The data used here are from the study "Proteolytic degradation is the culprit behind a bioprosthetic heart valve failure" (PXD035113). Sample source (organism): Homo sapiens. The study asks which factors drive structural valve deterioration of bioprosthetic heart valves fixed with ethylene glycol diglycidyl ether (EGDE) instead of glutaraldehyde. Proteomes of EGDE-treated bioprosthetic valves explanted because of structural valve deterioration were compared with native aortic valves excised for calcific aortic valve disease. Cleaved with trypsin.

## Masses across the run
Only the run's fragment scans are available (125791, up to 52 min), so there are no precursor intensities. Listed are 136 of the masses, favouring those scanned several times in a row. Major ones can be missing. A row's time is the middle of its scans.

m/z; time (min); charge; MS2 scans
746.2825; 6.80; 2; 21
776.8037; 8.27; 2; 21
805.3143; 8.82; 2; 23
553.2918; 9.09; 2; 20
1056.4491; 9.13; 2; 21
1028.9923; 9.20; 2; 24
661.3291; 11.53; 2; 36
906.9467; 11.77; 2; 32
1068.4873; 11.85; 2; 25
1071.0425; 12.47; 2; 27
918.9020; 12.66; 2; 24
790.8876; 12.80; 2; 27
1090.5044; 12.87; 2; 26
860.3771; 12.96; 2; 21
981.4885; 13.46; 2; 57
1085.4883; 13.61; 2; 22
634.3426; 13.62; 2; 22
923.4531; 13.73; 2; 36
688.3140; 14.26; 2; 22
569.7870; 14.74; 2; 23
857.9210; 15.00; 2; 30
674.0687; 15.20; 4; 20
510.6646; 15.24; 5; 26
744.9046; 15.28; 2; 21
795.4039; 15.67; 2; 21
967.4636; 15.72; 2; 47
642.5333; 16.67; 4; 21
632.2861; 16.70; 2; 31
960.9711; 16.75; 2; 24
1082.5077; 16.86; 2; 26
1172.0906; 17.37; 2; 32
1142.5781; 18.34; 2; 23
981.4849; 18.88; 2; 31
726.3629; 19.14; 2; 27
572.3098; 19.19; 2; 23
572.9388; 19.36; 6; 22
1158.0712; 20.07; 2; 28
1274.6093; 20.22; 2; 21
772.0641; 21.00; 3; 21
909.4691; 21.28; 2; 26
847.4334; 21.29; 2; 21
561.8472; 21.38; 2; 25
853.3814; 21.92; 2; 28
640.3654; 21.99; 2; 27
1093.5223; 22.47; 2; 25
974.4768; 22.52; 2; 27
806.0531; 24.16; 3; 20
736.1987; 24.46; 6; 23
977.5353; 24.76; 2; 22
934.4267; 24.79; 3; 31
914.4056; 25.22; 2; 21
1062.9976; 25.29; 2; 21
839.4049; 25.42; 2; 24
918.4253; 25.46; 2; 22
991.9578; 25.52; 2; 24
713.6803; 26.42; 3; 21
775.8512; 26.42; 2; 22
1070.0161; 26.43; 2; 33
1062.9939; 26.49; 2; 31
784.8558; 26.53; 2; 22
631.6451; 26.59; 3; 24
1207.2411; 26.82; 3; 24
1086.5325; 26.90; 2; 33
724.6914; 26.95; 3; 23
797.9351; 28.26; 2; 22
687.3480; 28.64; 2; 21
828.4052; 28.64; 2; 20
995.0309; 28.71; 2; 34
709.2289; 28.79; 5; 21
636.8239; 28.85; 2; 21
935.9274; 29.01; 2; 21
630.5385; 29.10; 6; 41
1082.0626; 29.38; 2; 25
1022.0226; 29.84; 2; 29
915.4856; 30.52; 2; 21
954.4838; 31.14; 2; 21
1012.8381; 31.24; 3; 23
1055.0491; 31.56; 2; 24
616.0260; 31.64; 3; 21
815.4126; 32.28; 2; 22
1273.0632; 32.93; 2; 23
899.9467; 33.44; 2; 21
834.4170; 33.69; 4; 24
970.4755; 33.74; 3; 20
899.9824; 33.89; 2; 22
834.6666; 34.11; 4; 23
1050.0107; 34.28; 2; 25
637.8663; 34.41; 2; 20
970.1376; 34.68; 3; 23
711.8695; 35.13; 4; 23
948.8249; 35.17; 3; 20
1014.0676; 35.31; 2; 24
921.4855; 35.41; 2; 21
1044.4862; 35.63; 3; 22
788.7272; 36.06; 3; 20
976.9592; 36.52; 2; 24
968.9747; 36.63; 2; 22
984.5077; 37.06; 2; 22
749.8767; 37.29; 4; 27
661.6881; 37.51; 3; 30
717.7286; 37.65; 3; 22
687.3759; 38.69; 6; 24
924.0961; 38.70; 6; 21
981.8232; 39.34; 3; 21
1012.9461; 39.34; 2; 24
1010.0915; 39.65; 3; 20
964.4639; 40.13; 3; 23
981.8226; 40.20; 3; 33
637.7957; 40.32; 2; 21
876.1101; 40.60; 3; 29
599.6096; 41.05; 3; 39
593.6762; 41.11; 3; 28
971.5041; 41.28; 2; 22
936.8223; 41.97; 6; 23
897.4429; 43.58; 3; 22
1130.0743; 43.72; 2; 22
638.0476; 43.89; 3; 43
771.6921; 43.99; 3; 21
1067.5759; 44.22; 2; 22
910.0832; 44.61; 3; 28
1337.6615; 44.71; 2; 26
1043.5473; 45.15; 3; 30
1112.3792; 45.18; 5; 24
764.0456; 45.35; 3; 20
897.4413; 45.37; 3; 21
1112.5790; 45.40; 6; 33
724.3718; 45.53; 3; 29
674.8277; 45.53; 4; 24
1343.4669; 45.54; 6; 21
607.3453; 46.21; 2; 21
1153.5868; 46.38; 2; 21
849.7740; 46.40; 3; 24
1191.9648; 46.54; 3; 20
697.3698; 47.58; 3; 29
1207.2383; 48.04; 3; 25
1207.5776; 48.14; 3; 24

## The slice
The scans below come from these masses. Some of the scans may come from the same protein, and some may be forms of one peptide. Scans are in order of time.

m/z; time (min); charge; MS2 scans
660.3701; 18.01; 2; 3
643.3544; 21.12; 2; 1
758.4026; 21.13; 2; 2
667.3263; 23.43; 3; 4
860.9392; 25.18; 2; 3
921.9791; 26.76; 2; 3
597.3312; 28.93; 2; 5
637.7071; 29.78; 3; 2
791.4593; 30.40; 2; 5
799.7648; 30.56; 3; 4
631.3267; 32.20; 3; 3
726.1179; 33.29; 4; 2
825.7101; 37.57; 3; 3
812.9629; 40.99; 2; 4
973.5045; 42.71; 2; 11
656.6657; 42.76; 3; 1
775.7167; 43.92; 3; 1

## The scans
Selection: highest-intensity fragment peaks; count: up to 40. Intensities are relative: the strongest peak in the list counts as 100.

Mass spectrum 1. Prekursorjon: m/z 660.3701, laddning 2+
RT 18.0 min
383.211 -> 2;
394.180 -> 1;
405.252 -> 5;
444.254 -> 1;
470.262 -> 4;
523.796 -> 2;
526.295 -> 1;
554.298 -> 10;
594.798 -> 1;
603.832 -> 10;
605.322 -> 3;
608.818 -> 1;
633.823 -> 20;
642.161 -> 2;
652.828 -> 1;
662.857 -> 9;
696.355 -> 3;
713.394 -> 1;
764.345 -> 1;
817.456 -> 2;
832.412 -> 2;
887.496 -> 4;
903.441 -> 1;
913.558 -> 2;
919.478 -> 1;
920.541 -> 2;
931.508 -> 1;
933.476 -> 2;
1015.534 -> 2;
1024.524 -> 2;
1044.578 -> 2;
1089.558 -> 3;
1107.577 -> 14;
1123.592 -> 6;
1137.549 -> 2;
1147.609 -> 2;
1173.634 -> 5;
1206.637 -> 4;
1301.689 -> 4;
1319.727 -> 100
Peak annotations: y9 1107.577, y10(2+) 603.832, y9(2+) 554.298, b10 1173.634, y10 1206.637, y7 887.496, y9-H2O 1089.558, b9 1044.578, b7 817.456, y7(2+) 444.254, b8 931.508
Match: LVGYLDRNLEK
Confidence in the match: 99%
Lower-ranked matches: nothing close
Source protein: Prosaposin (PSAP, P07602)

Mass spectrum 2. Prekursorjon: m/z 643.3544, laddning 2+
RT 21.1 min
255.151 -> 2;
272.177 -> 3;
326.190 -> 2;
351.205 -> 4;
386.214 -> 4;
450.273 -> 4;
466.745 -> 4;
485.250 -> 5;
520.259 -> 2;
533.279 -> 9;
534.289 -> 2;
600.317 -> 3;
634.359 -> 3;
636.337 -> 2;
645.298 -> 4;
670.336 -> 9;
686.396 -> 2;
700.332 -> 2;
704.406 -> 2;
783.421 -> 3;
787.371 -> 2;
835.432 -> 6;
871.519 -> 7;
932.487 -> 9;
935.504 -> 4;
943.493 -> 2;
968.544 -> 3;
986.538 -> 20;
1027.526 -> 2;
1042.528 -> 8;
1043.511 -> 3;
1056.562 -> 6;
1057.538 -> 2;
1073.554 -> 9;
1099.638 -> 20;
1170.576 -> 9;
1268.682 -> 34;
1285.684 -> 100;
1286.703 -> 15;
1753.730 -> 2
Peak annotations: y9 986.538, y10 1099.638, b9-NH3(2+) 533.279, y8 871.519, y4 450.273, y3 351.205, b8 935.504, prec-H2O(2+) 634.359, b5 600.317, y9-H2O 968.544, a2 272.177, y6 686.396
Match: WLDGKHVVFGK
Confidence in the match: 99%
Lower-ranked matches: nothing close
Source protein: Peptidyl-prolyl cis-trans isomerase A (PPIA, P62937) (or a close relative)

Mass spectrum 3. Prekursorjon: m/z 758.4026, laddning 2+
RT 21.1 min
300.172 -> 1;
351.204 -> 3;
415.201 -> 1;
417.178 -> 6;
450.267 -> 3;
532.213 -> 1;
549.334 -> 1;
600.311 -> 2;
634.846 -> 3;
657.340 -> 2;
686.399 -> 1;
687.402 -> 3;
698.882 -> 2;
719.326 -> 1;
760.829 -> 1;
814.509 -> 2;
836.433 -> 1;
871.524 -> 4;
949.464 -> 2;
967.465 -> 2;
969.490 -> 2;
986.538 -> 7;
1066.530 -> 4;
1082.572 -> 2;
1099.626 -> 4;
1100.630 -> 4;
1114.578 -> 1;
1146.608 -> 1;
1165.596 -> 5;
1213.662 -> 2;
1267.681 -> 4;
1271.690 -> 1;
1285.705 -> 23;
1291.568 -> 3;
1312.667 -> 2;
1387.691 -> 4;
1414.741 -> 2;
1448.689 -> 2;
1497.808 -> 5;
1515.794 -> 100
Against scan 2, this peptide measures about 230.10 Da heavier. Shared peaks include scan 2's y3, y4, y6, y8, y9 and y10. Shifted by that mass: scan 2's b8 to 1165.596 (b10 here).
Peak annotations: prec 1515.794, y11 1285.705, y9 986.538, b3 417.178, b10 1165.596, y11-H2O 1267.681, y10 M+1 1100.630, y8 871.524, b9 1066.530, y10 1099.626, y11-NH3(2+) 634.846, y4 450.267, y3 351.204, y12 1414.741, b8 967.465, y12-H2O(2+) 698.882, b8-H2O 949.464, b11 1312.667, y7 814.509, int(WLD) 415.201, y5 549.334, y6 686.399
Match: TEWLDGKHVVFGK
Confidence in the match: 99%
Lower-ranked matches: nothing close
Source protein: Peptidyl-prolyl cis-trans isomerase A (PPIA, P62937)

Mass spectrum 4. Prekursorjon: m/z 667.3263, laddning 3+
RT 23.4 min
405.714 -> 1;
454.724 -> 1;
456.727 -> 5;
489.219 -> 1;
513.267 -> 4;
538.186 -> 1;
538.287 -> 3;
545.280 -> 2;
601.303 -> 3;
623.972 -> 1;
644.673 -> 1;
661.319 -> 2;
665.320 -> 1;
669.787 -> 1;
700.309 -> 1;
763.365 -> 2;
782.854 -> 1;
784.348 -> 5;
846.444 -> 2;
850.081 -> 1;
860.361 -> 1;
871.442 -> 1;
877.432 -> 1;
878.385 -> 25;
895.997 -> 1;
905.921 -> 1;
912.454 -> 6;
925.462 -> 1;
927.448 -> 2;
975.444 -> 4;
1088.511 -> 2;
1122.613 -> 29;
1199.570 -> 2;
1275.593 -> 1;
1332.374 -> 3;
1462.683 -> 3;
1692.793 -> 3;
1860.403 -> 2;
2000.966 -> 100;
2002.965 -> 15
Peak annotations: b7 878.385, y7 912.454, y7(2+) 456.727, y6 784.348, b8 975.444, b4 513.267, b12 1462.683, y4 538.287, b10-NH3 1199.570, prec-H2O(3+) 661.319, b6 763.365, b9 1088.511, b15(2+) 927.448, b7-H2O 860.361, b11-H2O(2+) 665.320
Match: C(+57.02)RVPSYDPLKMDEVYK
Confidence in the match: 99%
Lower-ranked matches: nothing close
Source protein: 5'-nucleotidase (NT5E, P21589)

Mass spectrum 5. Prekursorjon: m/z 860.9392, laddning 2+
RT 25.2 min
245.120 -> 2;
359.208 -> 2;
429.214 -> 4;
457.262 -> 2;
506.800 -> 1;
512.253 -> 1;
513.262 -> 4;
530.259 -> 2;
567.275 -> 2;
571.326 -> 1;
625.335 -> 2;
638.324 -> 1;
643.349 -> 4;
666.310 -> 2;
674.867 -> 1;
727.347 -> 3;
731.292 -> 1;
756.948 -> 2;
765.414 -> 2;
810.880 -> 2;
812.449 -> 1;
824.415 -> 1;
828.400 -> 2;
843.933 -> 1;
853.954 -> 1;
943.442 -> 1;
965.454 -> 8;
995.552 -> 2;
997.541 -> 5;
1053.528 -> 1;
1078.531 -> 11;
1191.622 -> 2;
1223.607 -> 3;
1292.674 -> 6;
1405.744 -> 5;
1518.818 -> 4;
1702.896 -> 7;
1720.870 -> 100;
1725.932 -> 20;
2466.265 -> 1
Peak annotations: prec 1720.870, y9 1078.531, y8 965.454, y11 1292.674, y12 1405.744, b5 643.349, b3 429.214, y6 727.347, b10 1223.607, b4 530.259, y10 1191.622, b5-H2O 625.335, int(ELTI) 457.262, y2-NH3 245.120, y7 828.400, b4-H2O 512.253, y11-NH3(2+) 638.324
Match: WELTILHTNDVHSR
Confidence in the match: 99%
Lower-ranked matches: nothing close
Source protein: 5'-nucleotidase (NT5E, P21589)

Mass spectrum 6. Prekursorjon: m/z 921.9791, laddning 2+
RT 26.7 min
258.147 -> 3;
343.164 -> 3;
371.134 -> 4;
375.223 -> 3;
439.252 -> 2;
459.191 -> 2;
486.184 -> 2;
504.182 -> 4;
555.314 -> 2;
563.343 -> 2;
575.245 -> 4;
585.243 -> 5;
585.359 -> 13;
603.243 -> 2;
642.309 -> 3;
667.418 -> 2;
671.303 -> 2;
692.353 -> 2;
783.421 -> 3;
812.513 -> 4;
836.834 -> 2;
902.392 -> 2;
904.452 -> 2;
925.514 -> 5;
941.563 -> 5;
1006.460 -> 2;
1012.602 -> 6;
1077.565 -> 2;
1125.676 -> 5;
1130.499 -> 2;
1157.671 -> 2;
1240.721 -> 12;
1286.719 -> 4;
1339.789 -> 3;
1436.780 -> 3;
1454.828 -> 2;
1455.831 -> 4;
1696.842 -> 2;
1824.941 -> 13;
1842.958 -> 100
Peak annotations: prec 1842.958, y5 585.359, y11 1240.721, y9 1012.602, y8 941.563, y10 1125.676, y7 812.513, a5 575.245, b3-H2O 371.134, y2-H2O 258.147, y14-NH3(2+) 783.421, y3 375.223, y12 1339.789, y13-H2O 1436.780, b8 902.392, y10(2+) 563.343, int(PLVE) 439.252, b10 1130.499, b5 603.243, b15 1696.842
Match: EMQDVDLAEVKPLVEK
Confidence in the match: 99%
Lower-ranked matches: nothing close
Source protein: Protein NDRG1 (NDRG1, Q92597)

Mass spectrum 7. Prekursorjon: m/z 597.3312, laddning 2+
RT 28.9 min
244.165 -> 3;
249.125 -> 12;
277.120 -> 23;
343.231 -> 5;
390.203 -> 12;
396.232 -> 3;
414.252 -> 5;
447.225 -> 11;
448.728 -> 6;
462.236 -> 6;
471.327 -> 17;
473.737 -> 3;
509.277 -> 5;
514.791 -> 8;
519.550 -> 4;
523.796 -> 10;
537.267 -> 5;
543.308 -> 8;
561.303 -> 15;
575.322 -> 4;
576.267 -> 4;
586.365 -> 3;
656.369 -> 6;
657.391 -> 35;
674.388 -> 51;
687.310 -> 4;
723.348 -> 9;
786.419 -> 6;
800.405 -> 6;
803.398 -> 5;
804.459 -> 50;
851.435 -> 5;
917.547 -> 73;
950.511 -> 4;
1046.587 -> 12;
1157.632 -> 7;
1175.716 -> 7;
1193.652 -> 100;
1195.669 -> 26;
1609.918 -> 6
Peak annotations: prec 1193.652, y8 917.547, y7 804.459, y6 657.391, b2 277.120, y4 471.327, b3 390.203, a2 249.125, y9 1046.587, int(LFAD) 447.225, y9(2+) 523.796, b6 723.348, y9-H2O(2+) 514.791, int(FADK) 462.236, a4 509.277, b4 537.267, b7 851.435, y3 343.231, b8 950.511, y2 244.165, y5 586.365
Match: FELFADKVPK
Confidence in the match: 99%
Lower-ranked matches: nothing close
Source protein: Peptidyl-prolyl cis-trans isomerase A (PPIA, P62937)

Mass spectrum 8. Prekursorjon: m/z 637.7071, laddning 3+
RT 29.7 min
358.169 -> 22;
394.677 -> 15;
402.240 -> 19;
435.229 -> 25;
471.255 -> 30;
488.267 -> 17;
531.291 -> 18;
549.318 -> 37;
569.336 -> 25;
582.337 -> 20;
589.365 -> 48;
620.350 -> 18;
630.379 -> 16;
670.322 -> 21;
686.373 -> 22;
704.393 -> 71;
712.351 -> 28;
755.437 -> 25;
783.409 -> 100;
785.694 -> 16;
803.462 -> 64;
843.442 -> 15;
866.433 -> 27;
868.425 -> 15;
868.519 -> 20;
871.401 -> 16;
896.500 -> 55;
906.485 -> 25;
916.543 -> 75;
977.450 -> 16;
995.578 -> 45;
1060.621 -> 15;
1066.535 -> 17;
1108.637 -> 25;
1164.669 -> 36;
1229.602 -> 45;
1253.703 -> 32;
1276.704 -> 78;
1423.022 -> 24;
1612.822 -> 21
Peak annotations: b7 783.409, y8 916.543, y6 704.393, y7 803.462, b8 896.500, y5 589.365, b9 995.578, b5 549.318, int(N(+0.98)NKI) 471.255, b10 1108.637, int(N(+0.98)NK) 358.169, y6-H2O 686.373, y7(2+) 402.240
Match: GLQHLYALVLVN(+0.98)NKISK
Confidence in the match: 85%
Lower-ranked matches: something else (confidence 15%)
Source protein: Biglycan (BGN, P21810)

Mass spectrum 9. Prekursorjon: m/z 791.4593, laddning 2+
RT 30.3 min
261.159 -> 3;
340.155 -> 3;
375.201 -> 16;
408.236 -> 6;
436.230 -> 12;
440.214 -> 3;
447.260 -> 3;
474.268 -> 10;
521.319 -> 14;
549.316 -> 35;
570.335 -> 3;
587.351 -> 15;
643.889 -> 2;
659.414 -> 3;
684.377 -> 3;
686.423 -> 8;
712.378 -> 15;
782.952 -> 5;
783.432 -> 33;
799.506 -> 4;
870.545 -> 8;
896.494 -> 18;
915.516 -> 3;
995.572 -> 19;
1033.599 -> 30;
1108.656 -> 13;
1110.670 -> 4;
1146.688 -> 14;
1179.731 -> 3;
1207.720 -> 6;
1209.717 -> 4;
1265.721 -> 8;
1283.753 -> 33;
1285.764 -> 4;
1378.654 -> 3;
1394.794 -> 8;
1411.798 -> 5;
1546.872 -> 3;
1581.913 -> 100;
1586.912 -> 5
Against scan 8, the neutral mass is about 329.20 Da lighter. Shared peaks include that scan's b5, b8, b9 and b10. Shifted by that mass: scan 8's y6 to 375.201 (y3 here), y7 to 474.268 (y4 here), y8 to 587.351 (y5 here).
Peak annotations: prec 1581.913, b5 549.316, y11 1283.753, y9 1033.599, b9 995.572, b8 896.494, y3 375.201, y5 587.351, b6 712.378, y10 1146.688, a5 521.319, b10 1108.656, b4 436.230, y4 474.268, y12-NH3 1394.794, y6 686.423, y8 870.545, b11 1207.720, a4 408.236, y12 1411.798, prec-NH3(2+) 782.952, y7 799.506, a11 1179.731, y2 261.159, y5-NH3 570.335, int(YALV) 447.260
Match: GLQHLYALVLVNNK
Confidence in the match: 99%
Lower-ranked matches: nothing close
Source protein: Biglycan (BGN, P21810)

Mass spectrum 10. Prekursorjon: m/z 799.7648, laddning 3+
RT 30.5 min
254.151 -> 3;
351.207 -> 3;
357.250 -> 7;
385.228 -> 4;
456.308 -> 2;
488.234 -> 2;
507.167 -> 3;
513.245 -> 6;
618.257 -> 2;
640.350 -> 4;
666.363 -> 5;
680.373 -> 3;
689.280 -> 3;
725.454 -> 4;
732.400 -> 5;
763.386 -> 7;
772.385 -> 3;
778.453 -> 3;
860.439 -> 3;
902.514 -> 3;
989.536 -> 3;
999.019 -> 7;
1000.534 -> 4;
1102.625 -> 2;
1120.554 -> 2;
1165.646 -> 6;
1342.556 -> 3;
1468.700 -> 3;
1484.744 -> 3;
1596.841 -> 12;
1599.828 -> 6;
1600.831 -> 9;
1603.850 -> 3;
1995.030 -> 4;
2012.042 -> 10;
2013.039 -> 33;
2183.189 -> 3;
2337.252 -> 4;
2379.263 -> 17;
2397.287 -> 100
Peak annotations: prec 2397.287, y17 2013.039, y6 763.386, b11 1165.646, y4 513.245, y17-H2O 1995.030, b18(2+) 1000.534, y19 2183.189, b3-H2O 254.151
Match: LTGIPKDLPETLNELHLDHNK
Confidence in the match: 90%
Lower-ranked matches: nothing close
Source protein: Biglycan (BGN, P21810)

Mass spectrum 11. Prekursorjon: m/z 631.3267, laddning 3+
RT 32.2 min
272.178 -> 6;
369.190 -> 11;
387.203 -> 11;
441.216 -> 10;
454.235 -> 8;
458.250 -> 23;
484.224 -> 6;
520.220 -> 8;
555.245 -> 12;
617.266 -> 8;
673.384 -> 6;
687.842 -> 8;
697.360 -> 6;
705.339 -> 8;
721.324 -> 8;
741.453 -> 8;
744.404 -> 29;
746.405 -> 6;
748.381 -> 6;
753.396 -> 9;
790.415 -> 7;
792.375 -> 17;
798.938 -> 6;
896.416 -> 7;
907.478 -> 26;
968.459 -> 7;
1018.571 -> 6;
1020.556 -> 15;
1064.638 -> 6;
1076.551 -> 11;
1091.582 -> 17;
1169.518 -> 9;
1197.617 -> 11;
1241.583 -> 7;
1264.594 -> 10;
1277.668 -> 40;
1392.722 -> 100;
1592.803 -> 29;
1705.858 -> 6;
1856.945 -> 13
Peak annotations: y11 1277.668, y6 744.404, y14 1592.803, y7 907.478, y3 458.250, y9 1091.582, y8 1020.556, b3 387.203, b3-H2O 369.190, y3-NH3 441.216, y13(2+) 753.396, y12-H2O(2+) 687.842, y7(2+) 454.235, b9-NH3 968.459, a2 272.178, y5 673.384, y15 1705.858
Match: WLSIN(+0.98)GEAIYASKPWR
Confidence in the match: 95%
Lower-ranked matches: nothing close
Source protein: Tissue alpha-L-fucosidase (FUCA1, P04066)

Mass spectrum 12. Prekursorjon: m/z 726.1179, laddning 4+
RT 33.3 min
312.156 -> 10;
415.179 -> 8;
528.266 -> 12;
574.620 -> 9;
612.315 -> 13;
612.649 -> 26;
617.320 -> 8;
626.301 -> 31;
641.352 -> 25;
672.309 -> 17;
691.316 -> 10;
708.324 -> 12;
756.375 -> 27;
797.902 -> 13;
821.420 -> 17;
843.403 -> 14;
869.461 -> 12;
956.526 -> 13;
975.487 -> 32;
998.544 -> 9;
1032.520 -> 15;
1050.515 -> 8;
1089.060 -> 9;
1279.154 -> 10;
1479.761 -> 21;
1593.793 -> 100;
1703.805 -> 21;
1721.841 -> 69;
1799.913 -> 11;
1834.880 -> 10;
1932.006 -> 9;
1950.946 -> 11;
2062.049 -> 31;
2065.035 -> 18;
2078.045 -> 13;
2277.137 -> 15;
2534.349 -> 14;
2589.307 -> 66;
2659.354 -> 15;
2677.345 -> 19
Peak annotations: y13 1593.793, y14 1721.841, y16(2+) 975.487, y15(3+) M+1 612.649, int(PDTTLL) 641.352, y12 1479.761, y23 2677.345, b8-H2O 821.420, y23-H2O 2659.354, y19 2277.137, y15(3+) 612.315, int(PDTTL) 528.266, b7-H2O 708.324, b3 312.156, b17-NH3 1834.880, y14(3+) 574.620, y10-NH3(2+) 617.320
Match: (-18.01)-EISPDTTLLDLQNNDISELRKDDFK
Confidence in the match: 30%
Lower-ranked matches: something else (confidence 70%)
Source protein: Biglycan (BGN, P21810), if the peptide is right

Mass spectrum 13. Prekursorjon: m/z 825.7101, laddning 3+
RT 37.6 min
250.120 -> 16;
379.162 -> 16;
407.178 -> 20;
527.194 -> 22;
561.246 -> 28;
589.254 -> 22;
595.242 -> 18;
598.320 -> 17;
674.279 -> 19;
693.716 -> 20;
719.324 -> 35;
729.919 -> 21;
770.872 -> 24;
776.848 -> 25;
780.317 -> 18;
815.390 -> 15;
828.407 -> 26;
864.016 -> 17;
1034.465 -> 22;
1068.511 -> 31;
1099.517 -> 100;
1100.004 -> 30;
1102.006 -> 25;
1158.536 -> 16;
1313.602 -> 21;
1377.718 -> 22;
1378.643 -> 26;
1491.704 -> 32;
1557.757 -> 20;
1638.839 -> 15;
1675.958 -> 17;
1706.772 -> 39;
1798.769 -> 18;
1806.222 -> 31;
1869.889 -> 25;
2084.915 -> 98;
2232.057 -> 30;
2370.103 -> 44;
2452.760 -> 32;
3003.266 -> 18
Peak annotations: no ion series assigned
Match: unassigned

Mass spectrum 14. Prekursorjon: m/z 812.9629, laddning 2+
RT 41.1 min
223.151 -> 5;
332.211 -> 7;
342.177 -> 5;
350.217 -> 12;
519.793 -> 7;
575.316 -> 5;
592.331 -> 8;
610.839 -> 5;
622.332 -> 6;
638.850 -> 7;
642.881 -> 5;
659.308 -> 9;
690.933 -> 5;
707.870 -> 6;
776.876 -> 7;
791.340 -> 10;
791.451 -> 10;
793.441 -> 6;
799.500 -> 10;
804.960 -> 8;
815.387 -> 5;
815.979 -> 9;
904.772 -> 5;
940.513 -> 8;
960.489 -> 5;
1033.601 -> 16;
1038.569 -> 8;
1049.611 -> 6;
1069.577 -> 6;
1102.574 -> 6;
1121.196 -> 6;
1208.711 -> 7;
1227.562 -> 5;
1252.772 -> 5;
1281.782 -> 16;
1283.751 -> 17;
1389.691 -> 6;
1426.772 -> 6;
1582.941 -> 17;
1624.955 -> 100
Peak annotations: y11 1283.751, y9 1033.601, y7 799.500, b5 592.331, b9 1038.569, b9(2+) 519.793, b3 342.177
Match: (+43.01)-GLQHLYALVLVNNK
Confidence in the match: 35%
Lower-ranked matches: something else (confidence 65%)
Source protein: Biglycan (BGN, P21810), if the peptide is right

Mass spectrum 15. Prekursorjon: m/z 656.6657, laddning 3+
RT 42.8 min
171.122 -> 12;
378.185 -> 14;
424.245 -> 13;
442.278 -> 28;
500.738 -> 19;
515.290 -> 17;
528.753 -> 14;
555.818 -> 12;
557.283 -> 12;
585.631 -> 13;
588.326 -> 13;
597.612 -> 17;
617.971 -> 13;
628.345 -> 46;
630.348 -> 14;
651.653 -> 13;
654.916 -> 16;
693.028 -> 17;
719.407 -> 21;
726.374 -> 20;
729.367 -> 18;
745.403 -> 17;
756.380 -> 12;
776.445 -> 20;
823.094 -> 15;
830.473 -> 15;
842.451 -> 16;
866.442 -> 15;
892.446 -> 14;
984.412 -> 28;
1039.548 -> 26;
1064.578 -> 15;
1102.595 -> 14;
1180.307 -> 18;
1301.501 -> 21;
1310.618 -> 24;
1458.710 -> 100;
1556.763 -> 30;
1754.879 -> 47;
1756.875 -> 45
Peak annotations: y16 1754.879, y6 628.345, y14 1556.763, y4 442.278, y12 1310.618, y13(2+) 729.367, y8 842.451, y16(3+) 585.631
Match: VNPTVFFDIAVDGEPLGR + a sodium ion in place of a proton (+21.982 Da) (site open)
Confidence in the match: 40%
Lower-ranked matches: something else (confidence 60%)
Source protein: Peptidyl-prolyl cis-trans isomerase A (PPIA, P62937), if the peptide is right

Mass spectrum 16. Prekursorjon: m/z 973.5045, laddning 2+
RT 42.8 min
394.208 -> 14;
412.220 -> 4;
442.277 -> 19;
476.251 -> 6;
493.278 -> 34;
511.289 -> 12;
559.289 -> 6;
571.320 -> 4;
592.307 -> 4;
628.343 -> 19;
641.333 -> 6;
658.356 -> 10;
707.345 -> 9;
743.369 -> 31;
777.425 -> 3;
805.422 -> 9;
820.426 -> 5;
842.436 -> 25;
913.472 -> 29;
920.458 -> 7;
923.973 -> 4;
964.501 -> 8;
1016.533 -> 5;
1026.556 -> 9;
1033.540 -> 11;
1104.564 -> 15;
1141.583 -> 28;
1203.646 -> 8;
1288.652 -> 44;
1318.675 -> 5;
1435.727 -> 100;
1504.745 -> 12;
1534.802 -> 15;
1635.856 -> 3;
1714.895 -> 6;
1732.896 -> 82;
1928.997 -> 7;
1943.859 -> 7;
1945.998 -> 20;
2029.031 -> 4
Peak annotations: y13 1435.727, y16 1732.896, y12 1288.652, b5-H2O 493.278, y7 743.369, y9 913.472, y11 1141.583, y8 842.436, prec 1945.998, y4 442.277, y6 628.343, y14 1534.802, b10 1104.564, b4-H2O 394.208, b14 1504.745, b5 511.289, b9 1033.540, b6 658.356, y10 1026.556, int(PTVFFD) 707.345, b7 805.422, b11 1203.646, prec-H2O(2+) 964.501, b8 920.458, b6-NH3 641.333, b16 1714.895, b12 1318.675, y5 571.320, y17(2+) 923.973, b4 412.220, y15 1635.856
Match: VNPTVFFDIAVDGEPLGR
Confidence in the match: 99%
Lower-ranked matches: nothing close
Source protein: Peptidyl-prolyl cis-trans isomerase A (PPIA, P62937)

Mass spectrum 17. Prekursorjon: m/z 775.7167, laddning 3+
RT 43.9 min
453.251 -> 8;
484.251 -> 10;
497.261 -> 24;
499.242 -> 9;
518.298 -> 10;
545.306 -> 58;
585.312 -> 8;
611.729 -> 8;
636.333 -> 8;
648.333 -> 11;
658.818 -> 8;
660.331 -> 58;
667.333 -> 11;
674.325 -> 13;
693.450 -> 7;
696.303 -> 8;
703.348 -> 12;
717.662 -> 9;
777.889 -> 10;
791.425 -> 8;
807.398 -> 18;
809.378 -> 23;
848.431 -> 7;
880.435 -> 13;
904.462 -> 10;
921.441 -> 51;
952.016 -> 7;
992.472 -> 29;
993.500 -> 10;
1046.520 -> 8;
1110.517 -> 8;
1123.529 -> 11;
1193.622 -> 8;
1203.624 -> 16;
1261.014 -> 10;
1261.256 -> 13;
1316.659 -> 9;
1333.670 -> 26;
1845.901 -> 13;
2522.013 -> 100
Peak annotations: y5 545.306, y6 660.331, b8 921.441, b9 992.472, b12 1333.670, y7 807.398, y10 1123.529, y12(2+) 667.333, y12-NH3(2+) 658.818
Match: M(+15.99)LTATQ(-17.03)YIAPLMANFDPSVSR
Confidence in the match: 35%
Lower-ranked matches: something else (confidence 65%)
Source protein: Plexin domain-containing protein 2 (PLXDC2, Q6UX71), if the peptide is right

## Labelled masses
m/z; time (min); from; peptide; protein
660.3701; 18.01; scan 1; LVGYLDRNLEK; PSAP
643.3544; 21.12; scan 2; WLDGKHVVFGK; PPIA (or a close relative)
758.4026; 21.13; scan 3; TEWLDGKHVVFGK; PPIA
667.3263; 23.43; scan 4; C(+57.02)RVPSYDPLKMDEVYK; NT5E
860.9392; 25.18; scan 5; WELTILHTNDVHSR; NT5E
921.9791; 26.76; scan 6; EMQDVDLAEVKPLVEK; NDRG1
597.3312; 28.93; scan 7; FELFADKVPK; PPIA
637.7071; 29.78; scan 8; GLQHLYALVLVN(+0.98)NKISK; BGN
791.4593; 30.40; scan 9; GLQHLYALVLVNNK; BGN
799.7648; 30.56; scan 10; LTGIPKDLPETLNELHLDHNK; BGN
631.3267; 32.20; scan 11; WLSIN(+0.98)GEAIYASKPWR; FUCA1
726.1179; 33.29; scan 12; (-18.01)-EISPDTTLLDLQNNDISELRKDDFK (only a guess); BGN, if the peptide is right
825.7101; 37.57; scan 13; no label; -
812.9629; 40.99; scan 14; (+43.01)-GLQHLYALVLVNNK (only a guess); BGN, if the peptide is right
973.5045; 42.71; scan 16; VNPTVFFDIAVDGEPLGR; PPIA
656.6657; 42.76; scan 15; VNPTVFFDIAVDGEPLGR + a sodium ion in place of a proton (+21.982 Da) (site open) (only a guess); PPIA, if the peptide is right
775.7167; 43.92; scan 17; M(+15.99)LTATQ(-17.03)YIAPLMANFDPSVSR (only a guess); PLXDC2, if the peptide is right

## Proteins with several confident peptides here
- Scans 2, 3, 7 and 16: 4 peptides of Peptidyl-prolyl cis-trans isomerase A (PPIA, P62937). These scans cover residues 2-19, 22-31 and 119-131 of its 165 residues. 1 of the peptides could also come from a close relative. Scan 15 may belong here too.
- Scans 4 and 5: 2 peptides of 5'-nucleotidase (NT5E, P21589). These scans cover residues 27-40 and 479-494 of its 574 residues.
- Scans 8, 9 and 10: 3 peptides of Biglycan (BGN, P21810). These scans cover residues 112-128 and 220-240 of its 368 residues. Scans 12 and 14 may belong here too.